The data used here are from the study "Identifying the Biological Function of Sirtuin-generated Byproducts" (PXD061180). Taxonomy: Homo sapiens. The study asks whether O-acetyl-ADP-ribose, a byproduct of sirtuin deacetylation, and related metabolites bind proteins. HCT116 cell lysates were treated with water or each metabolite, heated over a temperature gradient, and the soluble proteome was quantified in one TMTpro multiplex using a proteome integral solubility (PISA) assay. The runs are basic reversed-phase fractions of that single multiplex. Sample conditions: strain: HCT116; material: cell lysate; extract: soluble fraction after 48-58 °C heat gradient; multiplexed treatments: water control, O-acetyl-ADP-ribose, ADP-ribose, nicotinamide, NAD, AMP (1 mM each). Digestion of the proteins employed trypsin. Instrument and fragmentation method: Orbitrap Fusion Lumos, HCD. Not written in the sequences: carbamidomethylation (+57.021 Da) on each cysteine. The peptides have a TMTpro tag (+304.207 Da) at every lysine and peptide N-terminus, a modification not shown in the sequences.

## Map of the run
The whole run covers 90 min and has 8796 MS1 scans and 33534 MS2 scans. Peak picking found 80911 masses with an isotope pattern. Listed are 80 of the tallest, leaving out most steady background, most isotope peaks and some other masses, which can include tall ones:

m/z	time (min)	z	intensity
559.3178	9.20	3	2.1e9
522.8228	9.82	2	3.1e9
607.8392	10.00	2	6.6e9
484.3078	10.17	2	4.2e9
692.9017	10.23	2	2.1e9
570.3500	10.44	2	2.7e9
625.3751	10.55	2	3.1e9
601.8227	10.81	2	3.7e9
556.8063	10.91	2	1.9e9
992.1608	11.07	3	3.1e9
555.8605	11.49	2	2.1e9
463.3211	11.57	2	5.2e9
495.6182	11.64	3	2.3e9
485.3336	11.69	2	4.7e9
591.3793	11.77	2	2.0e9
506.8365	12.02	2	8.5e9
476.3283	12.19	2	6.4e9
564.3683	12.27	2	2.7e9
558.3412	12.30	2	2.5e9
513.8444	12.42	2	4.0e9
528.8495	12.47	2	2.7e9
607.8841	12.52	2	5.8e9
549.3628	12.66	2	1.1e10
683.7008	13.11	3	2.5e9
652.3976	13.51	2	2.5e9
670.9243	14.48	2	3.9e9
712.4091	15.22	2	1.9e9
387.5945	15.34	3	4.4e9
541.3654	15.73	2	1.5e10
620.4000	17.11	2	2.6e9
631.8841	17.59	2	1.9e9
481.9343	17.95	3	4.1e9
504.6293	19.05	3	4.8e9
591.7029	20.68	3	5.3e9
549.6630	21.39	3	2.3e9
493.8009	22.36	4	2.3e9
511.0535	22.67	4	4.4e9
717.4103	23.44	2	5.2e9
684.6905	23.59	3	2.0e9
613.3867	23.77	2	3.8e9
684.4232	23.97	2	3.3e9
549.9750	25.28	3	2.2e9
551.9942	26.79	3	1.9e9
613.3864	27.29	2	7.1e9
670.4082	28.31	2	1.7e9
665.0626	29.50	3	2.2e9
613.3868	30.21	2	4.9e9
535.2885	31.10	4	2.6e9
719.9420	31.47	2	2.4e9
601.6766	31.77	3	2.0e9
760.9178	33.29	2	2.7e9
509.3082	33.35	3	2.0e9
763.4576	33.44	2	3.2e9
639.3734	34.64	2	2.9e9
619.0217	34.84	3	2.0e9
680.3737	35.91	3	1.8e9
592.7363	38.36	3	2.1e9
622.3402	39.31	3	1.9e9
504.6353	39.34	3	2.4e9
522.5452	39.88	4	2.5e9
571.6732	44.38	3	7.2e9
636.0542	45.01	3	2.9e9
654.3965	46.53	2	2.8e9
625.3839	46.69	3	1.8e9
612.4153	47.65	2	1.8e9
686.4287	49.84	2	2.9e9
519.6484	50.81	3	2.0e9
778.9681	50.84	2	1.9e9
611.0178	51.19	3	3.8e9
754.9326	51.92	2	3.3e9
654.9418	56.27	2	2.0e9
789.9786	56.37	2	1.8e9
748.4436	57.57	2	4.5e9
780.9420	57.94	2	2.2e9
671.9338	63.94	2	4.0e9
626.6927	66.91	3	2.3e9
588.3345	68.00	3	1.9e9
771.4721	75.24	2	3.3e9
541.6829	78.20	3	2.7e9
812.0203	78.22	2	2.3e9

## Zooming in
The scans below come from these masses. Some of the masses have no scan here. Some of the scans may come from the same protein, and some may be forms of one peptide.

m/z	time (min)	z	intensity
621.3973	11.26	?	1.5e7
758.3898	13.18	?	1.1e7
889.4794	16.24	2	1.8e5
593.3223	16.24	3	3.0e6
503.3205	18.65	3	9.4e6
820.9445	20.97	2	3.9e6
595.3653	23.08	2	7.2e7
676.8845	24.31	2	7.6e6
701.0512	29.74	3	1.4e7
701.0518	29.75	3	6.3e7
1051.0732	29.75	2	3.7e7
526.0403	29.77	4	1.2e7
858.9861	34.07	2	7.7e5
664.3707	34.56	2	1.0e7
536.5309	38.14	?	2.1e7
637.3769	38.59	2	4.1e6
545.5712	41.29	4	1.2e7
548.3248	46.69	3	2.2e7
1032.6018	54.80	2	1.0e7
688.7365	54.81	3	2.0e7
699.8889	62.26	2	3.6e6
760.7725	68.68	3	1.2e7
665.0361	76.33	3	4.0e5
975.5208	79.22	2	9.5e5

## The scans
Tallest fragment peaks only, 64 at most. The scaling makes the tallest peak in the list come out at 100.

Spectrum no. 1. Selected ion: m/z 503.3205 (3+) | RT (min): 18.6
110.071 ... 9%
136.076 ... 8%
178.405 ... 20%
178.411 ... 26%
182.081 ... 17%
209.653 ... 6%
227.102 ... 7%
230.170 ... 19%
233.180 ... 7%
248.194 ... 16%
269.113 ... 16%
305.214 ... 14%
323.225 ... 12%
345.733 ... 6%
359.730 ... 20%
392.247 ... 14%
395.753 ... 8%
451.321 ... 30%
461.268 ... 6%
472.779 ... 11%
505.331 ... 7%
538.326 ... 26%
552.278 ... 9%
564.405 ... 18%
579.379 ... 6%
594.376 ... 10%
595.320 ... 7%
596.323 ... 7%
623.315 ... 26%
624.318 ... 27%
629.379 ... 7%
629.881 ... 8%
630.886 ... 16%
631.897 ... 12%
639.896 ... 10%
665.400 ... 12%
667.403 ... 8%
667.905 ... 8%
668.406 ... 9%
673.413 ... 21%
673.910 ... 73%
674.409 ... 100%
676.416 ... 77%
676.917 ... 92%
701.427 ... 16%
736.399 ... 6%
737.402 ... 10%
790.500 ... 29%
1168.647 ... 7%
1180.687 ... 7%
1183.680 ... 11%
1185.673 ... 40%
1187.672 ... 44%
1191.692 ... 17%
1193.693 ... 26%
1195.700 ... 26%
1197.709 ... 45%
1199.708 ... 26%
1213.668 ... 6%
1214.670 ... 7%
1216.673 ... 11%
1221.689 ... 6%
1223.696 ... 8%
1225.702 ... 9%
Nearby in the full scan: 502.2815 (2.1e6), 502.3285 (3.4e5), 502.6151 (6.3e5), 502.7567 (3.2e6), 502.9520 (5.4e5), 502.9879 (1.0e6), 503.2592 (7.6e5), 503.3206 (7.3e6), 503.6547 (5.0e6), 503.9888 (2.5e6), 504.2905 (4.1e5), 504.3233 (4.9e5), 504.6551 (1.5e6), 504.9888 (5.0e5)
Top candidate: SIGRPELK - near certain
Source protein: Pirin (PIR, O00625)
Annotation:
110.071 ... 9% ?
136.076 ... 8% ?
178.405 ... 20% ?
178.411 ... 26% ?
182.081 ... 17% ?
209.653 ... 6% ?
227.102 ... 7% ?
230.170 ... 19% ?
233.180 ... 7% ?
248.194 ... 16% ?
269.113 ... 16% ?
305.214 ... 14% tag ion
323.225 ... 12% ?
345.733 ... 6% ?
359.730 ... 20% b4²⁺
392.247 ... 14% b1
395.753 ... 8% y4²⁺
451.321 ... 30% y1
461.268 ... 6% ?
472.779 ... 11% b6²⁺
505.331 ... 7% b2
538.326 ... 26% ?
552.278 ... 9% ?
564.405 ... 18% y2
579.379 ... 6% ?
594.376 ... 10% ?
595.320 ... 7% ?
596.323 ... 7% ?
623.315 ... 26% ?
624.318 ... 27% ?
629.379 ... 7% ?
629.881 ... 8% ?
630.886 ... 16% ?
631.897 ... 12% ?
639.896 ... 10% ?
665.400 ... 12% ?
667.403 ... 8% ?
667.905 ... 8% ?
668.406 ... 9% ?
673.413 ... 21% ?
673.910 ... 73% ?
674.409 ... 100% ?
676.416 ... 77% y3-NH3
676.917 ... 92% ?
701.427 ... 16% b4-NH3
736.399 ... 6% ?
737.402 ... 10% ?
790.500 ... 29% y4
1168.647 ... 7% ?
1180.687 ... 7% ?
1183.680 ... 11% ?
1185.673 ... 40% ?
1187.672 ... 44% ?
1191.692 ... 17% ?
1193.693 ... 26% ?
1195.700 ... 26% ?
1197.709 ... 45% ?
1199.708 ... 26% ?
1213.668 ... 6% ?
1214.670 ... 7% ?
1216.673 ... 11% ?
1221.689 ... 6% ?
1223.696 ... 8% ?
1225.702 ... 9% ?

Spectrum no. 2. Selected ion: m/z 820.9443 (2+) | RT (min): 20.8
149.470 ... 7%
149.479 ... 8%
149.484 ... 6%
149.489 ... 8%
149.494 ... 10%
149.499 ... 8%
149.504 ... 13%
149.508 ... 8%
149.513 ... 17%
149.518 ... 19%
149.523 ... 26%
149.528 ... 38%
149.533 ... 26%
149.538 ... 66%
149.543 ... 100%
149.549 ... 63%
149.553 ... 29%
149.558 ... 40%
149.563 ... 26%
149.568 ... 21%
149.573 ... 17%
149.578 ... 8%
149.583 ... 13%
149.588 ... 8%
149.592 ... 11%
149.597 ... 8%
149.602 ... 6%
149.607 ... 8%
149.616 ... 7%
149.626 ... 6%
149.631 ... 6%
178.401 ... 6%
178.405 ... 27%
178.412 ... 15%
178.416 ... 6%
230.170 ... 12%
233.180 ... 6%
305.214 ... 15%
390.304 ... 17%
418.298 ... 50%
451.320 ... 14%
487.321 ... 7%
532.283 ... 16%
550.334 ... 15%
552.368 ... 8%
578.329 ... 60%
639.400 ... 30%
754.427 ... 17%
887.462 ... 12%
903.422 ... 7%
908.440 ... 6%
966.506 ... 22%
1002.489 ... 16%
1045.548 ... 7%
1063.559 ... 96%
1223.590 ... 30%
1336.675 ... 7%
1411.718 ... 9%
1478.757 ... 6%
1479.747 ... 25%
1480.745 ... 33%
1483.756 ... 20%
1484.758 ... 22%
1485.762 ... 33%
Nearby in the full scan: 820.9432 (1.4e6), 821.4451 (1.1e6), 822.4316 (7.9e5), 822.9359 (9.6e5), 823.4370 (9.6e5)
Top candidate: LCPPDDSTK - near certain
Source protein: Regulator of nonsense transcripts 3B (UPF3B, Q9BZI7)
Annotation:
149.470 ... 7% ?
149.479 ... 8% ?
149.484 ... 6% ?
149.489 ... 8% ?
149.494 ... 10% ?
149.499 ... 8% ?
149.504 ... 13% ?
149.508 ... 8% ?
149.513 ... 17% ?
149.518 ... 19% ?
149.523 ... 26% ?
149.528 ... 38% ?
149.533 ... 26% ?
149.538 ... 66% ?
149.543 ... 100% ?
149.549 ... 63% ?
149.553 ... 29% ?
149.558 ... 40% ?
149.563 ... 26% ?
149.568 ... 21% ?
149.573 ... 17% ?
149.578 ... 8% ?
149.583 ... 13% ?
149.588 ... 8% ?
149.592 ... 11% ?
149.597 ... 8% ?
149.602 ... 6% ?
149.607 ... 8% ?
149.616 ... 7% ?
149.626 ... 6% ?
149.631 ... 6% ?
178.401 ... 6% ?
178.405 ... 27% ?
178.412 ... 15% ?
178.416 ... 6% ?
230.170 ... 12% ?
233.180 ... 6% ?
305.214 ... 15% tag ion
390.304 ... 17% a1
418.298 ... 50% b1
451.320 ... 14% y1
487.321 ... 7% ?
532.283 ... 16% y7²⁺
550.334 ... 15% a2
552.368 ... 8% y2
578.329 ... 60% b2
639.400 ... 30% y3
754.427 ... 17% y4
887.462 ... 12% b5
903.422 ... 7% ?
908.440 ... 6% ?
966.506 ... 22% y6
1002.489 ... 16% b6
1045.548 ... 7% y7-H2O
1063.559 ... 96% y7
1223.590 ... 30% y8
1336.675 ... 7% ?
1411.718 ... 9% ?
1478.757 ... 6% ?
1479.747 ... 25% ?
1480.745 ... 33% ?
1483.756 ... 20% ?
1484.758 ... 22% ?
1485.762 ... 33% ?

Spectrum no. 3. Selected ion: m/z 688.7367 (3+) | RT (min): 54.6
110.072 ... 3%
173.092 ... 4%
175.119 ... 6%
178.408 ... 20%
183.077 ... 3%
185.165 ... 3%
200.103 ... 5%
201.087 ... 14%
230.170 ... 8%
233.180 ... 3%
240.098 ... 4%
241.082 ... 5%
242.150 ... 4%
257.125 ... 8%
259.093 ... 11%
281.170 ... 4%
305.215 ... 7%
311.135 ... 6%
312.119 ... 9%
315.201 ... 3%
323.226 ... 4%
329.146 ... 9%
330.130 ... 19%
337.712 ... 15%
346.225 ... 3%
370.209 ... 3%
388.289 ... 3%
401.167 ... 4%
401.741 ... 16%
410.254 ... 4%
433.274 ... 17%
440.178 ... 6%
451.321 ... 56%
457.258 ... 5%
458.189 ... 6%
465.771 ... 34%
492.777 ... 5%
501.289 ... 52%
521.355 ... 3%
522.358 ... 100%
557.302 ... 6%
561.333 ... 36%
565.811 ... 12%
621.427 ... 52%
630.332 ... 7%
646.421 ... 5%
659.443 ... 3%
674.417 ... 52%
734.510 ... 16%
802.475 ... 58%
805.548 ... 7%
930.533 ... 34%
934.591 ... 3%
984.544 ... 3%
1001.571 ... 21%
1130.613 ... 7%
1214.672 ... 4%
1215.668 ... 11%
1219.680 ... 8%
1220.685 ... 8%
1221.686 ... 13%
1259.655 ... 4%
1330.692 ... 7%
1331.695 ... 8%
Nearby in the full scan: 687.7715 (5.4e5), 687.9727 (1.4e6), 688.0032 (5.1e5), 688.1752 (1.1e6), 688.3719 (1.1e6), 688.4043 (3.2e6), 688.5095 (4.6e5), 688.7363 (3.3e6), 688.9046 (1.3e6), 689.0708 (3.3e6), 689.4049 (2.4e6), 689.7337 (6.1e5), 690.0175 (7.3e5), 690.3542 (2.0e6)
Top candidate: QQLQQAEEALVAK - near certain
Source protein: NF-kappa-B essential modulator (IKBKG, Q9Y6K9)
Annotation:
110.072 ... 3% ?
173.092 ... 4% int AE-CO
175.119 ... 6% ?
178.408 ... 20% ?
183.077 ... 3% int AE-H2O
185.165 ... 3% ?
200.103 ... 5% int QA
201.087 ... 14% int AE
230.170 ... 8% ?
233.180 ... 3% ?
240.098 ... 4% ?
241.082 ... 5% int EE-H2O
242.150 ... 4% int QL
257.125 ... 8% int QQ
259.093 ... 11% int EE
281.170 ... 4% ?
305.215 ... 7% tag ion
311.135 ... 6% int QAE-H2O
312.119 ... 9% int AEE-H2O
315.201 ... 3% ?
323.226 ... 4% ?
329.146 ... 9% int QAE
330.130 ... 19% int AEE
337.712 ... 15% ?
346.225 ... 3% ?
370.209 ... 3% int QLQ
388.289 ... 3% ?
401.167 ... 4% int AEEA
401.741 ... 16% ?
410.254 ... 4% ?
433.274 ... 17% b1
440.178 ... 6% ?
451.321 ... 56% y1
457.258 ... 5% ?
458.189 ... 6% int QAEE
465.771 ... 34% ?
492.777 ... 5% ?
501.289 ... 52% ?
521.355 ... 3% ?
522.358 ... 100% y2
557.302 ... 6% ?
561.333 ... 36% b2
565.811 ... 12% ?
621.427 ... 52% y3
630.332 ... 7% ?
646.421 ... 5% a3
659.443 ... 3% ?
674.417 ... 52% b3
734.510 ... 16% y4
802.475 ... 58% b4
805.548 ... 7% y5
930.533 ... 34% b5
934.591 ... 3% y6
984.544 ... 3% b6-NH3
1001.571 ... 21% b6
1130.613 ... 7% b7
1214.672 ... 4% ?
1215.668 ... 11% ?
1219.680 ... 8% ?
1220.685 ... 8% ?
1221.686 ... 13% ?
1259.655 ... 4% b8
1330.692 ... 7% b9
1331.695 ... 8% b9 isotope

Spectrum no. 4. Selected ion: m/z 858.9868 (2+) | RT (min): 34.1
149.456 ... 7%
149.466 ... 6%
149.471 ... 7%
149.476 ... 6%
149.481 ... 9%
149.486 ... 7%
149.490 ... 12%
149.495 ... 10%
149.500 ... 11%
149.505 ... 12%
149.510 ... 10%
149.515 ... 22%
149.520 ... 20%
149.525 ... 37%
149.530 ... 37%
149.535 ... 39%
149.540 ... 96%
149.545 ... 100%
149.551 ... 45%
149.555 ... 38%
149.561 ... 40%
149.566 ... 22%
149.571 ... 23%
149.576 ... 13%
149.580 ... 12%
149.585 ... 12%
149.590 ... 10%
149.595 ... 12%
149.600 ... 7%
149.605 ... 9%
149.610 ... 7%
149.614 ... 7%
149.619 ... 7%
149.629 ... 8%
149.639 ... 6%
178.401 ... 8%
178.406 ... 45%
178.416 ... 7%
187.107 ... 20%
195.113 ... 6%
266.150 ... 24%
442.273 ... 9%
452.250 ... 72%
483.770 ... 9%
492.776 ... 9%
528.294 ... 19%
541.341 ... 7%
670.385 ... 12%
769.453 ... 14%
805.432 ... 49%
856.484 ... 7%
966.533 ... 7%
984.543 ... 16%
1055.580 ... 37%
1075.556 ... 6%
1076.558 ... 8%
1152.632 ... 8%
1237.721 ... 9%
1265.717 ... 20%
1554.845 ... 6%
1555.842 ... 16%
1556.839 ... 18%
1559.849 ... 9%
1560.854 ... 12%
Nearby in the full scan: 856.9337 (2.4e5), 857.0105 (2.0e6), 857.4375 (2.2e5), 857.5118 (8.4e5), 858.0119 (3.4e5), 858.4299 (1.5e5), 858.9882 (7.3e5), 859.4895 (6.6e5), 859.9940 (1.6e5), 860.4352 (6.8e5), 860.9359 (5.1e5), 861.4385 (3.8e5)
Top candidate: HVEVSQAPLPPAPA - near certain
Source protein: NF-kappa-B essential modulator (IKBKG, Q9Y6K9)
Annotation:
149.456 ... 7% ?
149.466 ... 6% ?
149.471 ... 7% ?
149.476 ... 6% ?
149.481 ... 9% ?
149.486 ... 7% ?
149.490 ... 12% ?
149.495 ... 10% ?
149.500 ... 11% ?
149.505 ... 12% ?
149.510 ... 10% ?
149.515 ... 22% ?
149.520 ... 20% ?
149.525 ... 37% ?
149.530 ... 37% ?
149.535 ... 39% ?
149.540 ... 96% ?
149.545 ... 100% ?
149.551 ... 45% ?
149.555 ... 38% ?
149.561 ... 40% ?
149.566 ... 22% ?
149.571 ... 23% ?
149.576 ... 13% ?
149.580 ... 12% ?
149.585 ... 12% ?
149.590 ... 10% ?
149.595 ... 12% ?
149.600 ... 7% ?
149.605 ... 9% ?
149.610 ... 7% ?
149.614 ... 7% ?
149.619 ... 7% ?
149.629 ... 8% ?
149.639 ... 6% ?
178.401 ... 8% ?
178.406 ... 45% ?
178.416 ... 7% ?
187.107 ... 20% y2
195.113 ... 6% ?
266.150 ... 24% int PPA
442.273 ... 9% b1
452.250 ... 72% y5
483.770 ... 9% ?
492.776 ... 9% ?
528.294 ... 19% b7²⁺
541.341 ... 7% b2
670.385 ... 12% b3
769.453 ... 14% b4
805.432 ... 49% ?
856.484 ... 7% b5
966.533 ... 7% b6-H2O
984.543 ... 16% b6
1055.580 ... 37% b7
1075.556 ... 6% ?
1076.558 ... 8% ?
1152.632 ... 8% b8
1237.721 ... 9% a9
1265.717 ... 20% b9
1554.845 ... 6% ?
1555.842 ... 16% ?
1556.839 ... 18% ?
1559.849 ... 9% ?
1560.854 ... 12% ?

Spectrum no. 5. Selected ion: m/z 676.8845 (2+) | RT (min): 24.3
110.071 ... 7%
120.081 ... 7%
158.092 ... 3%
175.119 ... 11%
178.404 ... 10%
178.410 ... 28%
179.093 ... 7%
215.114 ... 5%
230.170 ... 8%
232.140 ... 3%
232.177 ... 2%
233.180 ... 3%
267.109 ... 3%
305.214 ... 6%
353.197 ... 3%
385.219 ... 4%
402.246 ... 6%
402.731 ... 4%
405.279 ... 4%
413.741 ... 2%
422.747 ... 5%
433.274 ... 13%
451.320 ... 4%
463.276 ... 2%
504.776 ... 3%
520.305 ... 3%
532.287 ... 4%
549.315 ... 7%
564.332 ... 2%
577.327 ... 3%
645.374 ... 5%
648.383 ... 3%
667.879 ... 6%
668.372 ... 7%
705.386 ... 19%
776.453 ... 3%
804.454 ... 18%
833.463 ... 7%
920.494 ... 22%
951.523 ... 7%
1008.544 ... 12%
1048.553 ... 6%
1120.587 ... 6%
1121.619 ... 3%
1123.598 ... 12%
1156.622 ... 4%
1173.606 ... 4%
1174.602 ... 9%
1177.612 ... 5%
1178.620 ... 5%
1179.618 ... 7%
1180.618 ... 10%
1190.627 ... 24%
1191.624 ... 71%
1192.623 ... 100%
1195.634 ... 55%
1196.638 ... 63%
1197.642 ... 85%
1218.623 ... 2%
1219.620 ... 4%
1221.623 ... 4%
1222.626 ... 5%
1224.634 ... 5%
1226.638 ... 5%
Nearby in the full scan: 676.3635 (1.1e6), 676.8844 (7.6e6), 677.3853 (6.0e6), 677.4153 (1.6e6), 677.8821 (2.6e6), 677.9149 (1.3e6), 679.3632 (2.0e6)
Top candidate: QSGQVFGLGR - near certain
Source protein: Calponin-2 (CNN2, Q99439)
Annotation:
110.071 ... 7% ?
120.081 ... 7% Imm-F
158.092 ... 3% y1-NH3
175.119 ... 11% y1
178.404 ... 10% ?
178.410 ... 28% ?
179.093 ... 7% ?
215.114 ... 5% y2-NH3
230.170 ... 8% ?
232.140 ... 3% y2
232.177 ... 2% ?
233.180 ... 3% ?
267.109 ... 3% ?
305.214 ... 6% tag ion
353.197 ... 3% ?
385.219 ... 4% y4-NH3
402.246 ... 6% y4
402.731 ... 4% ?
405.279 ... 4% a1
413.741 ... 2% ?
422.747 ... 5% ?
433.274 ... 13% b1
451.320 ... 4% ?
463.276 ... 2% ?
504.776 ... 3% ?
520.305 ... 3% b2
532.287 ... 4% y5-NH3
549.315 ... 7% y5
564.332 ... 2% ?
577.327 ... 3% b3
645.374 ... 5% ?
648.383 ... 3% y6
667.879 ... 6% precursor-H2O²⁺
668.372 ... 7% precursor-NH3²⁺
705.386 ... 19% b4
776.453 ... 3% ?
804.454 ... 18% b5
833.463 ... 7% y8
920.494 ... 22% y9
951.523 ... 7% b6
1008.544 ... 12% b7
1048.553 ... 6% ?
1120.587 ... 6% ?
1121.619 ... 3% b8
1123.598 ... 12% ?
1156.622 ... 4% ?
1173.606 ... 4% ?
1174.602 ... 9% ?
1177.612 ... 5% ?
1178.620 ... 5% ?
1179.618 ... 7% ?
1180.618 ... 10% ?
1190.627 ... 24% ?
1191.624 ... 71% ?
1192.623 ... 100% ?
1195.634 ... 55% ?
1196.638 ... 63% ?
1197.642 ... 85% ?
1218.623 ... 2% ?
1219.620 ... 4% ?
1221.623 ... 4% ?
1222.626 ... 5% ?
1224.634 ... 5% ?
1226.638 ... 5% ?

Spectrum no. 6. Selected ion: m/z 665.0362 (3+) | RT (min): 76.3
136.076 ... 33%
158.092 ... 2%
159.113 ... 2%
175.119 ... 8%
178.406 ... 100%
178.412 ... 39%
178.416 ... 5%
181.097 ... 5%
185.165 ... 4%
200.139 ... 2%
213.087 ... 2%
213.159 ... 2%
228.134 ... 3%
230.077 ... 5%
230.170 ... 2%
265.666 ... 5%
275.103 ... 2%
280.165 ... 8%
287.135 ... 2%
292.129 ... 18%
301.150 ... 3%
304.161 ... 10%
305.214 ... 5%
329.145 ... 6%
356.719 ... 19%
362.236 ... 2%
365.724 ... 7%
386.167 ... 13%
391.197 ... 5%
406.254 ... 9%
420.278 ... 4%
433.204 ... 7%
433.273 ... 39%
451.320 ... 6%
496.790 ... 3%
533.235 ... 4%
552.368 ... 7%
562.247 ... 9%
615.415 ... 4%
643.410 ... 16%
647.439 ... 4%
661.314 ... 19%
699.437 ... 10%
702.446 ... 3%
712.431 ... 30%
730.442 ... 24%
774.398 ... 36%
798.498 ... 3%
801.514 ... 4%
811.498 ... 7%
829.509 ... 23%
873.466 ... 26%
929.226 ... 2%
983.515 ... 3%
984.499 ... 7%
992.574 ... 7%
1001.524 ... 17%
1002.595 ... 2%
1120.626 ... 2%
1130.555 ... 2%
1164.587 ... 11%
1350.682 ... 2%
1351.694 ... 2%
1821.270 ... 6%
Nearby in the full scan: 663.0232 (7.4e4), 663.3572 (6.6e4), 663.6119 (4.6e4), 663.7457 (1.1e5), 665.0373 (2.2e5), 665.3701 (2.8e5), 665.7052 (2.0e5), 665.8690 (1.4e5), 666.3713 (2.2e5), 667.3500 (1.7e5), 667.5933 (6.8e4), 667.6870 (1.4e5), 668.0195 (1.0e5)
Top candidate: GAPISVYQVIVEEER - near certain
Source protein: Receptor-type tyrosine-protein phosphatase U (PTPRU, Q92729)
Annotation:
136.076 ... 33% Imm-Y
158.092 ... 2% y1-NH3
159.113 ... 2% ?
175.119 ... 8% y1
178.406 ... 100% ?
178.412 ... 39% ?
178.416 ... 5% ?
181.097 ... 5% ?
185.165 ... 4% int VI-CO
200.139 ... 2% int QV-CO
213.087 ... 2% ?
213.159 ... 2% int VI
228.134 ... 3% int QV
230.077 ... 5% ?
230.170 ... 2% ?
265.666 ... 5% ?
275.103 ... 2% ?
280.165 ... 8% ?
287.135 ... 2% y2-NH3
292.129 ... 18% int YQ
301.150 ... 3% ?
304.161 ... 10% y2
305.214 ... 5% tag ion
329.145 ... 6% ?
356.719 ... 19% ?
362.236 ... 2% b1
365.724 ... 7% ?
386.167 ... 13% ?
391.197 ... 5% int VYQ
406.254 ... 9% ?
420.278 ... 4% ?
433.204 ... 7% y3
433.273 ... 39% b2
451.320 ... 6% ?
496.790 ... 3% ?
533.235 ... 4% ?
552.368 ... 7% ?
562.247 ... 9% y4
615.415 ... 4% a4
643.410 ... 16% b4
647.439 ... 4% ?
661.314 ... 19% y5
699.437 ... 10% ?
702.446 ... 3% a5
712.431 ... 30% b5-H2O
730.442 ... 24% b5
774.398 ... 36% y6
798.498 ... 3% ?
801.514 ... 4% a6
811.498 ... 7% b6-H2O
829.509 ... 23% b6
873.466 ... 26% y7
929.226 ... 2% ?
983.515 ... 3% y8-H2O
984.499 ... 7% y8-NH3
992.574 ... 7% b7
1001.524 ... 17% y8
1002.595 ... 2% ?
1120.626 ... 2% b8
1130.555 ... 2% ?
1164.587 ... 11% y9
1350.682 ... 2% y11
1351.694 ... 2% y11 isotope
1821.270 ... 6% ?

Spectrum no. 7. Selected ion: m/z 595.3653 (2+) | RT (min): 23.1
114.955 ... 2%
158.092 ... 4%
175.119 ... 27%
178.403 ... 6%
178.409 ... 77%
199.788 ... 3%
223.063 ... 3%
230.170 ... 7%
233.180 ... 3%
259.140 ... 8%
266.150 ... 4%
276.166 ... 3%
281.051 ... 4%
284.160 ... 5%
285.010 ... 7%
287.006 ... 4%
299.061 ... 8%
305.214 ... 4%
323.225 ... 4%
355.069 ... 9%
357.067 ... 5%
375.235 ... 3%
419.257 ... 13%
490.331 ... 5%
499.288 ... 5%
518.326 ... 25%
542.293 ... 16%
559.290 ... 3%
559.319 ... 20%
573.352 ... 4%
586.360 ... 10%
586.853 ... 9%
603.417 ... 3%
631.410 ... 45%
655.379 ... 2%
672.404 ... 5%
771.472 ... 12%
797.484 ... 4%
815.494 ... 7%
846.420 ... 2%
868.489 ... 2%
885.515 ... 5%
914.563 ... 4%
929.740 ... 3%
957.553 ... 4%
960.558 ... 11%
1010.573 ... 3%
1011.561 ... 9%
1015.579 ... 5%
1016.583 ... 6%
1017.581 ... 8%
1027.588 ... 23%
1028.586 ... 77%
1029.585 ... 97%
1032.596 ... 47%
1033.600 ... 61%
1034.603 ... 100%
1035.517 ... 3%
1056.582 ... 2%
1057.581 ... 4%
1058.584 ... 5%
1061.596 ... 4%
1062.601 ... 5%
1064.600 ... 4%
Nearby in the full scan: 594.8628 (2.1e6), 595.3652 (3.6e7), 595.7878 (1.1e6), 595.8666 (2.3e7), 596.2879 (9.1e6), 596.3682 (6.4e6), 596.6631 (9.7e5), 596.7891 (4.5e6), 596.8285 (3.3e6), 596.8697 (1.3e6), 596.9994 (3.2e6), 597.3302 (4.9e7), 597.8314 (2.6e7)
Top candidate: NVIPSVTR - near certain
Source protein: Mitochondrial genome maintenance exonuclease 1 (MGME1, Q9BQP7)
Annotation:
114.955 ... 2% ?
158.092 ... 4% y1-NH3
175.119 ... 27% y1
178.403 ... 6% ?
178.409 ... 77% ?
199.788 ... 3% ?
223.063 ... 3% ?
230.170 ... 7% ?
233.180 ... 3% ?
259.140 ... 8% y2-NH3
266.150 ... 4% int PSV-H2O
276.166 ... 3% y2
281.051 ... 4% ?
284.160 ... 5% int PSV
285.010 ... 7% ?
287.006 ... 4% ?
299.061 ... 8% ?
305.214 ... 4% tag ion
323.225 ... 4% ?
355.069 ... 9% ?
357.067 ... 5% ?
375.235 ... 3% y3
419.257 ... 13% b1
490.331 ... 5% a2
499.288 ... 5% ?
518.326 ... 25% b2
542.293 ... 16% y5-NH3
559.290 ... 3% ?
559.319 ... 20% y5
573.352 ... 4% ?
586.360 ... 10% precursor-H2O²⁺
586.853 ... 9% precursor-NH3²⁺
603.417 ... 3% a3
631.410 ... 45% b3
655.379 ... 2% y6-NH3
672.404 ... 5% y6
771.472 ... 12% y7
797.484 ... 4% b5-H2O
815.494 ... 7% b5
846.420 ... 2% ?
868.489 ... 2% ?
885.515 ... 5% ?
914.563 ... 4% b6
929.740 ... 3% ?
957.553 ... 4% ?
960.558 ... 11% ?
1010.573 ... 3% ?
1011.561 ... 9% ?
1015.579 ... 5% ?
1016.583 ... 6% ?
1017.581 ... 8% ?
1027.588 ... 23% ?
1028.586 ... 77% ?
1029.585 ... 97% ?
1032.596 ... 47% ?
1033.600 ... 61% ?
1034.603 ... 100% ?
1035.517 ... 3% ?
1056.582 ... 2% ?
1057.581 ... 4% ?
1058.584 ... 5% ?
1061.596 ... 4% ?
1062.601 ... 5% ?
1064.600 ... 4% ?

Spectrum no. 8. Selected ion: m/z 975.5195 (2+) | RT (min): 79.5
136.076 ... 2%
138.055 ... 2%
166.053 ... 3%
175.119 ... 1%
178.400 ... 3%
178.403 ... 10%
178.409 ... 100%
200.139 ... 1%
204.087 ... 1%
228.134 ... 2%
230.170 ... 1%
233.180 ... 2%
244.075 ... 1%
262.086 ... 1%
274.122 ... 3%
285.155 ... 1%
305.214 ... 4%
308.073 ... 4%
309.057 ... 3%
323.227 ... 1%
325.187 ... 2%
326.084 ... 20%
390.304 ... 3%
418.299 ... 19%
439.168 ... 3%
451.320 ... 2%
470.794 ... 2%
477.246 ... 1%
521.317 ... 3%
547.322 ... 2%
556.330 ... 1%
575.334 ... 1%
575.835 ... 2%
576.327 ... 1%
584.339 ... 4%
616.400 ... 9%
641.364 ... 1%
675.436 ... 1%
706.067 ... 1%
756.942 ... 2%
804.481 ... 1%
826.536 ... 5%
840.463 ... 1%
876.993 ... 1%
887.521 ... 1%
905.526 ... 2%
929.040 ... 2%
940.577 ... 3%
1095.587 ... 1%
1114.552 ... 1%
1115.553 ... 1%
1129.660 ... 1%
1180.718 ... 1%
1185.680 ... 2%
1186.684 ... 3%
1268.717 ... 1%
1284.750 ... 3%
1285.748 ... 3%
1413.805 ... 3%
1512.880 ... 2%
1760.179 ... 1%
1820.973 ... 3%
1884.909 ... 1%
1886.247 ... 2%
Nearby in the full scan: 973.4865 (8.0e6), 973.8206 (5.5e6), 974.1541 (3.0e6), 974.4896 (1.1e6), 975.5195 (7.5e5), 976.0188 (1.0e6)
Top candidate: IPTPLNTSGVQVICM[+15.9949] - near certain
Source protein: AP-2 complex subunit mu (AP2M1, Q96CW1)
Annotation:
136.076 ... 2% ?
138.055 ... 2% ?
166.053 ... 3% y1
175.119 ... 1% ?
178.400 ... 3% ?
178.403 ... 10% ?
178.409 ... 100% ?
200.139 ... 1% ?
204.087 ... 1% ?
228.134 ... 2% ?
230.170 ... 1% ?
233.180 ... 2% ?
244.075 ... 1% ?
262.086 ... 1% y2-CH4SO
274.122 ... 3% ?
285.155 ... 1% int GVQ
305.214 ... 4% tag ion
308.073 ... 4% y2-H2O
309.057 ... 3% ?
323.227 ... 1% ?
325.187 ... 2% int PLN
326.084 ... 20% y2
390.304 ... 3% a1
418.299 ... 19% b1
439.168 ... 3% y3
451.320 ... 2% ?
470.794 ... 2% ?
477.246 ... 1% ?
521.317 ... 3% ?
547.322 ... 2% ?
556.330 ... 1% ?
575.334 ... 1% ?
575.835 ... 2% ?
576.327 ... 1% ?
584.339 ... 4% ?
616.400 ... 9% b3
641.364 ... 1% ?
675.436 ... 1% ?
706.067 ... 1% ?
756.942 ... 2% ?
804.481 ... 1% ?
826.536 ... 5% b5
840.463 ... 1% ?
876.993 ... 1% ?
887.521 ... 1% ?
905.526 ... 2% ?
929.040 ... 2% ?
940.577 ... 3% b6
1095.587 ... 1% ?
1114.552 ... 1% ?
1115.553 ... 1% ?
1129.660 ... 1% ?
1180.718 ... 1% ?
1185.680 ... 2% b9
1186.684 ... 3% b9 isotope
1268.717 ... 1% ?
1284.750 ... 3% b10
1285.748 ... 3% b10 isotope
1413.805 ... 3% ?
1512.880 ... 2% ?
1760.179 ... 1% ?
1820.973 ... 3% ?
1884.909 ... 1% ?
1886.247 ... 2% ?

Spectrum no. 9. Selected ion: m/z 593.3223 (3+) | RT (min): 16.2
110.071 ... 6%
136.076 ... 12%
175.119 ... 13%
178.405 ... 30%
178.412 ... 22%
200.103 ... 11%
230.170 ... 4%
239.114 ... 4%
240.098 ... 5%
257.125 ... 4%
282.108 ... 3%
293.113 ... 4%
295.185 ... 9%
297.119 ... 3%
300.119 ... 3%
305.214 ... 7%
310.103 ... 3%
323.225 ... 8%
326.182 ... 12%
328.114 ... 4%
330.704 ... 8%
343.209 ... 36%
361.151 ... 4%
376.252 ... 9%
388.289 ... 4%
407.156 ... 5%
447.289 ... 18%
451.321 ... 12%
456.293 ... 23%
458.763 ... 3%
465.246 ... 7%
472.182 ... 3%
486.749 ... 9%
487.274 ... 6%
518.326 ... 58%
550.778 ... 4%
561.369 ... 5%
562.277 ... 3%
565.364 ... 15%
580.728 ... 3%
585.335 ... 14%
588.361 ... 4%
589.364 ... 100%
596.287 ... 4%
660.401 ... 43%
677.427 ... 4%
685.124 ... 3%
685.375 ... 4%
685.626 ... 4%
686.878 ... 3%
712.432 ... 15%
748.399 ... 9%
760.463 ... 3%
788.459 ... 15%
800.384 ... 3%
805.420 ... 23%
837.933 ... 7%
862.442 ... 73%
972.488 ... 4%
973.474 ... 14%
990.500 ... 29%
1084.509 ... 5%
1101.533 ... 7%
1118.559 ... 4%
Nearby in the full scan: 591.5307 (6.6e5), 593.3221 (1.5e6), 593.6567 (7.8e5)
Top candidate: AAAAAQQGGYEIPAR - near certain
Source protein: Kinesin light chain 1 (KLC1, Q07866)
Annotation:
110.071 ... 6% ?
136.076 ... 12% Imm-Y
175.119 ... 13% y1
178.405 ... 30% ?
178.412 ... 22% ?
200.103 ... 11% int AQ
230.170 ... 4% ?
239.114 ... 4% ?
240.098 ... 5% ?
257.125 ... 4% int QQ
282.108 ... 3% ?
293.113 ... 4% int YE
295.185 ... 9% ?
297.119 ... 3% ?
300.119 ... 3% ?
305.214 ... 7% tag ion
310.103 ... 3% ?
323.225 ... 8% ?
326.182 ... 12% y3-NH3
328.114 ... 4% ?
330.704 ... 8% ?
343.209 ... 36% y3
361.151 ... 4% ?
376.252 ... 9% b1
388.289 ... 4% ?
407.156 ... 5% int GGYE
447.289 ... 18% b2
451.321 ... 12% ?
456.293 ... 23% y4
458.763 ... 3% ?
465.246 ... 7% ?
472.182 ... 3% ?
486.749 ... 9% y9-H2O²⁺
487.274 ... 6% ?
518.326 ... 58% b3
550.778 ... 4% y10-H2O²⁺
561.369 ... 5% a4
562.277 ... 3% ?
565.364 ... 15% ?
580.728 ... 3% ?
585.335 ... 14% y5
588.361 ... 4% ?
589.364 ... 100% b4
596.287 ... 4% ?
660.401 ... 43% b5
677.427 ... 4% ?
685.124 ... 3% ?
685.375 ... 4% ?
685.626 ... 4% ?
686.878 ... 3% ?
712.432 ... 15% ?
748.399 ... 9% y6
760.463 ... 3% a6
788.459 ... 15% b6
800.384 ... 3% ?
805.420 ... 23% y7
837.933 ... 7% ?
862.442 ... 73% y8
972.488 ... 4% y9-H2O
973.474 ... 14% y9-NH3
990.500 ... 29% y9
1084.509 ... 5% ?
1101.533 ... 7% y10-NH3
1118.559 ... 4% y10

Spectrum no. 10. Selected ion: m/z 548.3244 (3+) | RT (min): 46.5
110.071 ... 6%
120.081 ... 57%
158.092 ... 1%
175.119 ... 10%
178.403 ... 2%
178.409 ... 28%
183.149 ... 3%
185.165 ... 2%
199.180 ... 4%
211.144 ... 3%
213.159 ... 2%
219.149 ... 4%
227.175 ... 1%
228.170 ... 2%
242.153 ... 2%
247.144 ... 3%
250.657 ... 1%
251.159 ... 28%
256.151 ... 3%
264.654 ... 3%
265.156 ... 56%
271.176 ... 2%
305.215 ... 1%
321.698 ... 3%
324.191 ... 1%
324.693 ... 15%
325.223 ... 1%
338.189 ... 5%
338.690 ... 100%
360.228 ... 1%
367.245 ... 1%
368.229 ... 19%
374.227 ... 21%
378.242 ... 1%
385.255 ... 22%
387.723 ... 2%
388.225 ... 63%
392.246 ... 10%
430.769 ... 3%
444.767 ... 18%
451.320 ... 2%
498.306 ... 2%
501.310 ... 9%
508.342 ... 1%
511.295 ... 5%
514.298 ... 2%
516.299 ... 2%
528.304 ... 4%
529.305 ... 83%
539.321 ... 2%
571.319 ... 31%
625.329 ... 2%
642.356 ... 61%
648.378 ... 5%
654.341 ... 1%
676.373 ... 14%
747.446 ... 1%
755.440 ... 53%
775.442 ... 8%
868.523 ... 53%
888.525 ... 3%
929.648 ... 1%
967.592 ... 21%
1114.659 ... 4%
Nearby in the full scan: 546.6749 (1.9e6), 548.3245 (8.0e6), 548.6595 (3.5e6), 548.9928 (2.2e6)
Top candidate: SHFVLIAGEPLR - near certain
Source protein: Pirin (PIR, O00625)
Annotation:
110.071 ... 6% Imm-H
120.081 ... 57% Imm-F
158.092 ... 1% y1-NH3
175.119 ... 10% y1
178.403 ... 2% ?
178.409 ... 28% ?
183.149 ... 3% int PL-CO
185.165 ... 2% int VL-CO
199.180 ... 4% int LI-CO
211.144 ... 3% int PL
213.159 ... 2% int VL
219.149 ... 4% int FV-CO
227.175 ... 1% int LI
228.170 ... 2% ?
242.153 ... 2% ?
247.144 ... 3% int FV
250.657 ... 1% ?
251.159 ... 28% ?
256.151 ... 3% b2-H2O²⁺
264.654 ... 3% ?
265.156 ... 56% b2²⁺
271.176 ... 2% y2-NH3
305.215 ... 1% tag ion
321.698 ... 3% ?
324.191 ... 1% ?
324.693 ... 15% ?
325.223 ... 1% ?
338.189 ... 5% ?
338.690 ... 100% b3²⁺
360.228 ... 1% int FVL
367.245 ... 1% y3-H2O
368.229 ... 19% y3-NH3
374.227 ... 21% ?
378.242 ... 1% ?
385.255 ... 22% y3
387.723 ... 2% ?
388.225 ... 63% b4²⁺
392.246 ... 10% b1
430.769 ... 3% ?
444.767 ... 18% b5²⁺
451.320 ... 2% ?
498.306 ... 2% ?
501.310 ... 9% b6²⁺
508.342 ... 1% ?
511.295 ... 5% b2-H2O
514.298 ... 2% y4
516.299 ... 2% ?
528.304 ... 4% ?
529.305 ... 83% b2
539.321 ... 2% ?
571.319 ... 31% y5
625.329 ... 2% y6-NH3
642.356 ... 61% y6
648.378 ... 5% a3
654.341 ... 1% ?
676.373 ... 14% b3
747.446 ... 1% a4
755.440 ... 53% y7
775.442 ... 8% b4
868.523 ... 53% y8
888.525 ... 3% b5
929.648 ... 1% ?
967.592 ... 21% y9
1114.659 ... 4% y10

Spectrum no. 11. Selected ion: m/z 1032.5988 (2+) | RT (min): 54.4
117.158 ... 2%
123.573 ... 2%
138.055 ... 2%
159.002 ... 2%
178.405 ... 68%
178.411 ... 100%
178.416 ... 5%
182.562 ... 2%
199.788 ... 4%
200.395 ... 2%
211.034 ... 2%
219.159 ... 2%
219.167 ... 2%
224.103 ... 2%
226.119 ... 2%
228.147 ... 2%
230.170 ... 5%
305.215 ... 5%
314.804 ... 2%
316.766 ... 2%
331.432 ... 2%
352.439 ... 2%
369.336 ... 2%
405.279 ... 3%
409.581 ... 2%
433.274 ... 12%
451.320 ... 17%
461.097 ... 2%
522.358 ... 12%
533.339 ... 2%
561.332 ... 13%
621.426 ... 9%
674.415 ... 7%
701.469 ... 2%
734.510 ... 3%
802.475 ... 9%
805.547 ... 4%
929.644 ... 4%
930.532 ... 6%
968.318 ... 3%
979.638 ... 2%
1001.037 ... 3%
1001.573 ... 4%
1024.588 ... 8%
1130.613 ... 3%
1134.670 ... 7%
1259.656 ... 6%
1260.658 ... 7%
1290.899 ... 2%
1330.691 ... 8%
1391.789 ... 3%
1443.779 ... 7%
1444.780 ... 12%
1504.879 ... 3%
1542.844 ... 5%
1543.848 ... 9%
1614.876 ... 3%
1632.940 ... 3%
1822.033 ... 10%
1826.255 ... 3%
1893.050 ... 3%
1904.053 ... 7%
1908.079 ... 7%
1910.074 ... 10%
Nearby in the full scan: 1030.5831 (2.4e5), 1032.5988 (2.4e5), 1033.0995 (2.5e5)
Same neutral mass as scan 3, in a different charge state and at about the same time. Recurring here: that scan's b7, b8, b9, y1, y2, y3, y4 and y5.
Top candidate: QQLQQAEEALVAK - near certain
Source protein: NF-kappa-B essential modulator (IKBKG, Q9Y6K9)
Annotation:
117.158 ... 2% ?
123.573 ... 2% ?
138.055 ... 2% ?
159.002 ... 2% ?
178.405 ... 68% ?
178.411 ... 100% ?
178.416 ... 5% ?
182.562 ... 2% ?
199.788 ... 4% ?
200.395 ... 2% ?
211.034 ... 2% ?
219.159 ... 2% ?
219.167 ... 2% ?
224.103 ... 2% ?
226.119 ... 2% ?
228.147 ... 2% ?
230.170 ... 5% ?
305.215 ... 5% tag ion
314.804 ... 2% ?
316.766 ... 2% ?
331.432 ... 2% ?
352.439 ... 2% ?
369.336 ... 2% ?
405.279 ... 3% a1
409.581 ... 2% ?
433.274 ... 12% b1
451.320 ... 17% y1
461.097 ... 2% ?
522.358 ... 12% y2
533.339 ... 2% a2
561.332 ... 13% b2
621.426 ... 9% y3
674.415 ... 7% b3
701.469 ... 2% ?
734.510 ... 3% y4
802.475 ... 9% b4
805.547 ... 4% y5
929.644 ... 4% ?
930.532 ... 6% b5
968.318 ... 3% ?
979.638 ... 2% ?
1001.037 ... 3% ?
1001.573 ... 4% b6
1024.588 ... 8% ?
1130.613 ... 3% b7
1134.670 ... 7% y8
1259.656 ... 6% b8
1260.658 ... 7% b8 isotope
1290.899 ... 2% ?
1330.691 ... 8% b9
1391.789 ... 3% ?
1443.779 ... 7% b10
1444.780 ... 12% ?
1504.879 ... 3% ?
1542.844 ... 5% b11
1543.848 ... 9% b11 isotope
1614.876 ... 3% ?
1632.940 ... 3% ?
1822.033 ... 10% ?
1826.255 ... 3% ?
1893.050 ... 3% ?
1904.053 ... 7% ?
1908.079 ... 7% ?
1910.074 ... 10% ?

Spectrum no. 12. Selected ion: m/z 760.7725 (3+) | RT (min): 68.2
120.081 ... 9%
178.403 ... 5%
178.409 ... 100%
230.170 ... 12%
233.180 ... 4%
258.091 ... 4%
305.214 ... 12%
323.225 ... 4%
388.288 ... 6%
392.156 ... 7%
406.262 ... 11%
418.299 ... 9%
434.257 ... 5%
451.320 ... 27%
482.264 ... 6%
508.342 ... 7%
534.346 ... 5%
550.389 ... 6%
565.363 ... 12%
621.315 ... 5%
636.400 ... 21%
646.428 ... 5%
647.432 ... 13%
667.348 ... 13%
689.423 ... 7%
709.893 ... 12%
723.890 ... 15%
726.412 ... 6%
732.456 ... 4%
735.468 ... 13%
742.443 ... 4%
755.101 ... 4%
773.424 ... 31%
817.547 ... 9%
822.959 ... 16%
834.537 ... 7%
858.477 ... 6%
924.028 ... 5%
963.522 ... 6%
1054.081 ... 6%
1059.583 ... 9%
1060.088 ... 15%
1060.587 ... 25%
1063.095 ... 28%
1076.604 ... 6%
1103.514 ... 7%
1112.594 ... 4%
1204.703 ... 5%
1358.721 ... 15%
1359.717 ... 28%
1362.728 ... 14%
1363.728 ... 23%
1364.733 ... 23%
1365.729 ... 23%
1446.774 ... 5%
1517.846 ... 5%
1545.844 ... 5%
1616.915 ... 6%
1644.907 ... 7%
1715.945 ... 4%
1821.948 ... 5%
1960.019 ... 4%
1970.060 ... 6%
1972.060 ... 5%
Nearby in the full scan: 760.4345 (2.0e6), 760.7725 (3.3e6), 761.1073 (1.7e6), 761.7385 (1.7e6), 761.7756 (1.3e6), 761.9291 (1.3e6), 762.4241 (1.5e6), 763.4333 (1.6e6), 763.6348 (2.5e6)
Top candidate: EFRPEIPCIVVANK - near certain
Source protein: Isoform 2 of Rab-like protein 2A (RABL2A, Q9UBK7-2) (or a close relative)
Annotation:
120.081 ... 9% Imm-F
178.403 ... 5% ?
178.409 ... 100% ?
230.170 ... 12% ?
233.180 ... 4% ?
258.091 ... 4% ?
305.214 ... 12% tag ion
323.225 ... 4% ?
388.288 ... 6% ?
392.156 ... 7% ?
406.262 ... 11% a1
418.299 ... 9% ?
434.257 ... 5% b1
451.320 ... 27% y1
482.264 ... 6% b5²⁺
508.342 ... 7% ?
534.346 ... 5% ?
550.389 ... 6% ?
565.363 ... 12% y2
621.315 ... 5% ?
636.400 ... 21% y3
646.428 ... 5% ?
647.432 ... 13% ?
667.348 ... 13% b8²⁺
689.423 ... 7% ?
709.893 ... 12% ?
723.890 ... 15% b9²⁺
726.412 ... 6% ?
732.456 ... 4% ?
735.468 ... 13% y4
742.443 ... 4% ?
755.101 ... 4% precursor-NH3³⁺
773.424 ... 31% b10²⁺
817.547 ... 9% ?
822.959 ... 16% b11²⁺
834.537 ... 7% y5
858.477 ... 6% b12²⁺
924.028 ... 5% y13²⁺
963.522 ... 6% b5
1054.081 ... 6% ?
1059.583 ... 9% b6-NH3
1060.088 ... 15% ?
1060.587 ... 25% ?
1063.095 ... 28% ?
1076.604 ... 6% b6
1103.514 ... 7% ?
1112.594 ... 4% ?
1204.703 ... 5% y8
1358.721 ... 15% ?
1359.717 ... 28% ?
1362.728 ... 14% ?
1363.728 ... 23% ?
1364.733 ... 23% ?
1365.729 ... 23% ?
1446.774 ... 5% b9
1517.846 ... 5% a10
1545.844 ... 5% b10
1616.915 ... 6% a11
1644.907 ... 7% b11
1715.945 ... 4% b12
1821.948 ... 5% ?
1960.019 ... 4% ?
1970.060 ... 6% ?
1972.060 ... 5% ?

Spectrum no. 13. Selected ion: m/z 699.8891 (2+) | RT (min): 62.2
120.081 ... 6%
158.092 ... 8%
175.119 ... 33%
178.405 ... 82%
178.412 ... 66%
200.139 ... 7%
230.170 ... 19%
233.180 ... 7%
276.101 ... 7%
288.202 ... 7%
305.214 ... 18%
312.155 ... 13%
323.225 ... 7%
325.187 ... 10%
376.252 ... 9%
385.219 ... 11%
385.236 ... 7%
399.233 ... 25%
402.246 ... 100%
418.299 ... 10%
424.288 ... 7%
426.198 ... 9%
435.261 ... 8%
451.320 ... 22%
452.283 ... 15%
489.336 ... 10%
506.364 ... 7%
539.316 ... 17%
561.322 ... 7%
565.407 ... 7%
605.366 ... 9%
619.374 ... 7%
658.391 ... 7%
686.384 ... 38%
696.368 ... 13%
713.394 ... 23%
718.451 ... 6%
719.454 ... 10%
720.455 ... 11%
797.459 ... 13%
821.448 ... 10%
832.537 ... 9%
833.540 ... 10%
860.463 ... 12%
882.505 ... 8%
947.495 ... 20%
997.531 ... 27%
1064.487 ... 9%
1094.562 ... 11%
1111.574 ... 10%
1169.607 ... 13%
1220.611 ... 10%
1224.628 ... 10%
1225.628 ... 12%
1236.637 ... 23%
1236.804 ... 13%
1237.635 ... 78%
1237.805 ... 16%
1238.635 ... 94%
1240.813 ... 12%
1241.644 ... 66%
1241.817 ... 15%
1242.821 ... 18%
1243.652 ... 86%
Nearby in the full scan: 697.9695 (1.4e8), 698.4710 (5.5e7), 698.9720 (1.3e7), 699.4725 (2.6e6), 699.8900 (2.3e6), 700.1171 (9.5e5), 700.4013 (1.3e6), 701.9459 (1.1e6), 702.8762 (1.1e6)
Top candidate: FSFPVDNLR - near certain
Source protein: Phosphoribosyl pyrophosphate synthase-associated protein 1 (PRPSAP1, Q14558)
Annotation:
120.081 ... 6% Imm-F
158.092 ... 8% y1-NH3
175.119 ... 33% y1
178.405 ... 82% ?
178.412 ... 66% ?
200.139 ... 7% ?
230.170 ... 19% ?
233.180 ... 7% ?
276.101 ... 7% ?
288.202 ... 7% y2
305.214 ... 18% tag ion
312.155 ... 13% int PVD
323.225 ... 7% ?
325.187 ... 10% ?
376.252 ... 9% ?
385.219 ... 11% y3-NH3
385.236 ... 7% ?
399.233 ... 25% ?
402.246 ... 100% y3
418.299 ... 10% ?
424.288 ... 7% a1
426.198 ... 9% int PVDN
435.261 ... 8% ?
451.320 ... 22% ?
452.283 ... 15% b1
489.336 ... 10% ?
506.364 ... 7% ?
539.316 ... 17% b2
561.322 ... 7% ?
565.407 ... 7% ?
605.366 ... 9% ?
619.374 ... 7% ?
658.391 ... 7% a3
686.384 ... 38% b3
696.368 ... 13% y6-NH3
713.394 ... 23% y6
718.451 ... 6% ?
719.454 ... 10% ?
720.455 ... 11% ?
797.459 ... 13% ?
821.448 ... 10% ?
832.537 ... 9% ?
833.540 ... 10% ?
860.463 ... 12% y7
882.505 ... 8% b5
947.495 ... 20% y8
997.531 ... 27% b6
1064.487 ... 9% ?
1094.562 ... 11% ?
1111.574 ... 10% b7
1169.607 ... 13% ?
1220.611 ... 10% ?
1224.628 ... 10% ?
1225.628 ... 12% ?
1236.637 ... 23% ?
1236.804 ... 13% ?
1237.635 ... 78% ?
1237.805 ... 16% ?
1238.635 ... 94% ?
1240.813 ... 12% ?
1241.644 ... 66% ?
1241.817 ... 15% ?
1242.821 ... 18% ?
1243.652 ... 86% ?

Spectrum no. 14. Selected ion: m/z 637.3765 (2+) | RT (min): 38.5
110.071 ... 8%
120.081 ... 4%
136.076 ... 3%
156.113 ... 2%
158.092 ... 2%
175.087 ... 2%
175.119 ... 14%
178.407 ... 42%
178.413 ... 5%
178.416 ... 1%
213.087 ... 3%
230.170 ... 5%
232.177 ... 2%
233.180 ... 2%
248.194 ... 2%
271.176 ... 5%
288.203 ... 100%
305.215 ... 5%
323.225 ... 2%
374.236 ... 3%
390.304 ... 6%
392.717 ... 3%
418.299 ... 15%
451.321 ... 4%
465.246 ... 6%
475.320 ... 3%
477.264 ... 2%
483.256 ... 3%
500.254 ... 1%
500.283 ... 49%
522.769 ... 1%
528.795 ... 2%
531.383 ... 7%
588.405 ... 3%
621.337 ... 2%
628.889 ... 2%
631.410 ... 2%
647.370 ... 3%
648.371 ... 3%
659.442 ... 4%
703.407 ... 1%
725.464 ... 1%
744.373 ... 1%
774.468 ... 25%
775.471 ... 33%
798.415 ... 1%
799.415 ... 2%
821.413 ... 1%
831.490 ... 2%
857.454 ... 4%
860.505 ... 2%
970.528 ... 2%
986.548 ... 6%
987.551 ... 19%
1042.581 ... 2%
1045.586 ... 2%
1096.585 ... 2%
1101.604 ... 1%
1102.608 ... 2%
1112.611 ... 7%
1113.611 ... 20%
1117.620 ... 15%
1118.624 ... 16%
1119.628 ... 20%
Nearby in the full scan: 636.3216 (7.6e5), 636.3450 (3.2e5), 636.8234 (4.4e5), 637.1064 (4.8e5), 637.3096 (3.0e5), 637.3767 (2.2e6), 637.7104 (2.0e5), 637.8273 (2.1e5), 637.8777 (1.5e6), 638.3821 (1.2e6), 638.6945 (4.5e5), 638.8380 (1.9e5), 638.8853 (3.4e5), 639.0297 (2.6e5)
Top candidate: LLQDPDLR - near certain
Source protein: Sorting nexin-2 (SNX2, O60749)
Annotation:
110.071 ... 8% ?
120.081 ... 4% ?
136.076 ... 3% ?
156.113 ... 2% ?
158.092 ... 2% y1-NH3
175.087 ... 2% ?
175.119 ... 14% y1
178.407 ... 42% ?
178.413 ... 5% ?
178.416 ... 1% ?
213.087 ... 3% int DP
230.170 ... 5% ?
232.177 ... 2% ?
233.180 ... 2% ?
248.194 ... 2% ?
271.176 ... 5% y2-NH3
288.203 ... 100% y2
305.215 ... 5% tag ion
323.225 ... 2% ?
374.236 ... 3% ?
390.304 ... 6% a1
392.717 ... 3% ?
418.299 ... 15% b1
451.321 ... 4% ?
465.246 ... 6% ?
475.320 ... 3% ?
477.264 ... 2% ?
483.256 ... 3% y4-NH3
500.254 ... 1% ?
500.283 ... 49% y4
522.769 ... 1% ?
528.795 ... 2% ?
531.383 ... 7% b2
588.405 ... 3% ?
621.337 ... 2% ?
628.889 ... 2% ?
631.410 ... 2% ?
647.370 ... 3% ?
648.371 ... 3% ?
659.442 ... 4% b3
703.407 ... 1% ?
725.464 ... 1% ?
744.373 ... 1% ?
774.468 ... 25% b4
775.471 ... 33% ?
798.415 ... 1% ?
799.415 ... 2% ?
821.413 ... 1% ?
831.490 ... 2% ?
857.454 ... 4% ?
860.505 ... 2% ?
970.528 ... 2% ?
986.548 ... 6% b6
987.551 ... 19% ?
1042.581 ... 2% ?
1045.586 ... 2% ?
1096.585 ... 2% ?
1101.604 ... 1% ?
1102.608 ... 2% ?
1112.611 ... 7% ?
1113.611 ... 20% ?
1117.620 ... 15% ?
1118.624 ... 16% ?
1119.628 ... 20% ?

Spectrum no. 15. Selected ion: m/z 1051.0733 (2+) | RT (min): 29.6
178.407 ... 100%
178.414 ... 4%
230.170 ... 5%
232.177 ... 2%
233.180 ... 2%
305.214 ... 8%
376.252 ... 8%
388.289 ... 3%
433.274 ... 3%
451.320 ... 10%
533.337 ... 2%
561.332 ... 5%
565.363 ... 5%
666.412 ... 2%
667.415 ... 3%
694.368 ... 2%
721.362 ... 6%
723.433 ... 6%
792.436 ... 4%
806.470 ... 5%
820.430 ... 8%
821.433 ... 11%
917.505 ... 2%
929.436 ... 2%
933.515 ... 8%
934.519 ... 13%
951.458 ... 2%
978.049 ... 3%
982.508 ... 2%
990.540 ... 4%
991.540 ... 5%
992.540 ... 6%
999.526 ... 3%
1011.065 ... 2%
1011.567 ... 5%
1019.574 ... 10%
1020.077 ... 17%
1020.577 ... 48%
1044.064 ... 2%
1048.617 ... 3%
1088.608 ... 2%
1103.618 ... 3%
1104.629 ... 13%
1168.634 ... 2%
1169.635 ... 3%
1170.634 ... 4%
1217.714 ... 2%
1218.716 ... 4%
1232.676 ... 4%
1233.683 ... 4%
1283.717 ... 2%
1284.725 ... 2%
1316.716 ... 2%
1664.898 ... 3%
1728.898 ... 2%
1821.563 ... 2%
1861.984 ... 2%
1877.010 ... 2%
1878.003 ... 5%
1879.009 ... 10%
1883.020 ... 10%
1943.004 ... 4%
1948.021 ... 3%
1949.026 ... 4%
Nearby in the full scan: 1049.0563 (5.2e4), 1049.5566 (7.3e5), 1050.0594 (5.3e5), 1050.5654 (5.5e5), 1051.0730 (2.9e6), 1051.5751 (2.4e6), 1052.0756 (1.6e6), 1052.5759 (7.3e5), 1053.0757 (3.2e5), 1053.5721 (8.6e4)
Top candidate: AGQCVIGLQM[+15.9949]GTNK - near certain
Source protein: Calponin-2 (CNN2, Q99439)
Annotation:
178.407 ... 100% ?
178.414 ... 4% ?
230.170 ... 5% ?
232.177 ... 2% ?
233.180 ... 2% ?
305.214 ... 8% tag ion
376.252 ... 8% b1
388.289 ... 3% ?
433.274 ... 3% b2
451.320 ... 10% y1
533.337 ... 2% a3
561.332 ... 5% b3
565.363 ... 5% y2
666.412 ... 2% y3
667.415 ... 3% ?
694.368 ... 2% ?
721.362 ... 6% b4
723.433 ... 6% y4
792.436 ... 4% a5
806.470 ... 5% y5-CH4SO
820.430 ... 8% b5
821.433 ... 11% ?
917.505 ... 2% ?
929.436 ... 2% ?
933.515 ... 8% b6
934.519 ... 13% ?
951.458 ... 2% ?
978.049 ... 3% ?
982.508 ... 2% ?
990.540 ... 4% b7
991.540 ... 5% ?
992.540 ... 6% ?
999.526 ... 3% ?
1011.065 ... 2% ?
1011.567 ... 5% ?
1019.574 ... 10% ?
1020.077 ... 17% ?
1020.577 ... 48% ?
1044.064 ... 2% ?
1048.617 ... 3% ?
1088.608 ... 2% ?
1103.618 ... 3% b8
1104.629 ... 13% y8-CH4SO
1168.634 ... 2% y8
1169.635 ... 3% ?
1170.634 ... 4% ?
1217.714 ... 2% y9-CH4SO
1218.716 ... 4% ?
1232.676 ... 4% ?
1233.683 ... 4% ?
1283.717 ... 2% ?
1284.725 ... 2% ?
1316.716 ... 2% ?
1664.898 ... 3% ?
1728.898 ... 2% ?
1821.563 ... 2% ?
1861.984 ... 2% ?
1877.010 ... 2% ?
1878.003 ... 5% ?
1879.009 ... 10% ?
1883.020 ... 10% ?
1943.004 ... 4% ?
1948.021 ... 3% ?
1949.026 ... 4% ?

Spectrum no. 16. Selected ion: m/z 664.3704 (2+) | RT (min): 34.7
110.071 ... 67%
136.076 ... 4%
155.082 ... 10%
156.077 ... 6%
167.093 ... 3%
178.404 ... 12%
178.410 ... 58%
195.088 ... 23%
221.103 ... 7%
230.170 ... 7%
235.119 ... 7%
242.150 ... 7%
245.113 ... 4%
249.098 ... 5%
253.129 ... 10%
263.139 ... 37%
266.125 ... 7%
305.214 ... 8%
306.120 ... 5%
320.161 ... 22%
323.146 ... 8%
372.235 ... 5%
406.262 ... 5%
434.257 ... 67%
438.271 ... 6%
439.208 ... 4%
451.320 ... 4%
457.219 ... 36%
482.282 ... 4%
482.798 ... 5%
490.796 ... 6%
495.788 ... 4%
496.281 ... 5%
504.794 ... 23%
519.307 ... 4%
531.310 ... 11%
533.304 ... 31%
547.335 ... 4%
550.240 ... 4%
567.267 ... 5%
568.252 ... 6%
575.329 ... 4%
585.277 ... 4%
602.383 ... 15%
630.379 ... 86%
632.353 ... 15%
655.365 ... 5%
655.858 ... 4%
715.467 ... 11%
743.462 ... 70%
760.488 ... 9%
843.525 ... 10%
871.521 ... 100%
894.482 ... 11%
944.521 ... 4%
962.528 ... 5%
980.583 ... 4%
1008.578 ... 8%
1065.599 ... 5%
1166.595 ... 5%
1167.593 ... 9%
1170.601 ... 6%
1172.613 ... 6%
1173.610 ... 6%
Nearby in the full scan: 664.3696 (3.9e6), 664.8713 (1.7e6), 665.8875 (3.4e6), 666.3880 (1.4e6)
Top candidate: EPVIQHGPF - near certain
Source protein: Pirin (PIR, O00625)
Annotation:
110.071 ... 67% Imm-H
136.076 ... 4% ?
155.082 ... 10% int GP
156.077 ... 6% ?
167.093 ... 3% int HG-CO
178.404 ... 12% ?
178.410 ... 58% ?
195.088 ... 23% int HG
221.103 ... 7% ?
230.170 ... 7% ?
235.119 ... 7% ?
242.150 ... 7% int IQ
245.113 ... 4% ?
249.098 ... 5% ?
253.129 ... 10% ?
263.139 ... 37% y2
266.125 ... 7% int QH
305.214 ... 8% tag ion
306.120 ... 5% ?
320.161 ... 22% y3
323.146 ... 8% int QHG
372.235 ... 5% ?
406.262 ... 5% a1
434.257 ... 67% b1
438.271 ... 6% int PVIQ
439.208 ... 4% y4-H2O
451.320 ... 4% ?
457.219 ... 36% y4
482.282 ... 4% ?
482.798 ... 5% ?
490.796 ... 6% ?
495.788 ... 4% b6-H2O²⁺
496.281 ... 5% b6-NH3²⁺
504.794 ... 23% b6²⁺
519.307 ... 4% ?
531.310 ... 11% b2
533.304 ... 31% b7²⁺
547.335 ... 4% ?
550.240 ... 4% ?
567.267 ... 5% ?
568.252 ... 6% y5-NH3
575.329 ... 4% int PVIQH
585.277 ... 4% y5
602.383 ... 15% a3
630.379 ... 86% b3
632.353 ... 15% int PVIQHG
655.365 ... 5% precursor-H2O²⁺
655.858 ... 4% precursor-NH3²⁺
715.467 ... 11% a4
743.462 ... 70% b4
760.488 ... 9% ?
843.525 ... 10% a5
871.521 ... 100% b5
894.482 ... 11% y8
944.521 ... 4% ?
962.528 ... 5% ?
980.583 ... 4% a6
1008.578 ... 8% b6
1065.599 ... 5% b7
1166.595 ... 5% ?
1167.593 ... 9% ?
1170.601 ... 6% ?
1172.613 ... 6% ?
1173.610 ... 6% ?

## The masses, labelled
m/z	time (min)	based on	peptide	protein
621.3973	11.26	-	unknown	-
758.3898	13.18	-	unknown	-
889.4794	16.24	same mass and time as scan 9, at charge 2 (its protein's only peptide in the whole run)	AAAAAQQGGYEIPAR	KLC1 (rests on one peptide)
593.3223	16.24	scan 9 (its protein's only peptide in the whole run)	AAAAAQQGGYEIPAR	KLC1 (rests on one peptide)
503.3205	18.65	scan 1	SIGRPELK	PIR
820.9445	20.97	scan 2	LCPPDDSTK	UPF3B
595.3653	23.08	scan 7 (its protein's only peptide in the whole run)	NVIPSVTR	MGME1 (rests on one peptide)
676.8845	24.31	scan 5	QSGQVFGLGR	CNN2
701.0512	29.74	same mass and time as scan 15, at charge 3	AGQCVIGLQM[+15.9949]GTNK	CNN2
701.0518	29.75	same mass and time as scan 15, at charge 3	AGQCVIGLQM[+15.9949]GTNK	CNN2
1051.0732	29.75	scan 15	AGQCVIGLQM[+15.9949]GTNK	CNN2
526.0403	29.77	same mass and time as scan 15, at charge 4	AGQCVIGLQM[+15.9949]GTNK	CNN2
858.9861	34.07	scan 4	HVEVSQAPLPPAPA	IKBKG
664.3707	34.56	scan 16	EPVIQHGPF	PIR
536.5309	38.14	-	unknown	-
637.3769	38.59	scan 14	LLQDPDLR	SNX2
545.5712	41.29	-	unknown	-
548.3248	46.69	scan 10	SHFVLIAGEPLR	PIR
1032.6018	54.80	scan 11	QQLQQAEEALVAK	IKBKG
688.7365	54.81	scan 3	QQLQQAEEALVAK	IKBKG
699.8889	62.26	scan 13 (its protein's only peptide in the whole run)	FSFPVDNLR	PRPSAP1 (rests on one peptide)
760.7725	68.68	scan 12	EFRPEIPCIVVANK	RABL2A (or a close relative)
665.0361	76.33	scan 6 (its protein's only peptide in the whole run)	GAPISVYQVIVEEER	PTPRU (rests on one peptide)
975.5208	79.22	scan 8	IPTPLNTSGVQVICM[+15.9949]	AP2M1

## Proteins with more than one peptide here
- Scans 1, 10 and 16: 3 peptides of Pirin (PIR, O00625). These scans cover residues 27-34 and 236-256 of its 290 residues.
- Scans 3, 4 and 11: 2 peptides of NF-kappa-B essential modulator (IKBKG, Q9Y6K9). These scans cover residues 265-277 and 360-373 of its 419 residues.
- Scans 5 and 15: 2 peptides of Calponin-2 (CNN2, Q99439). These scans cover residues 161-174 and 257-266 of its 309 residues.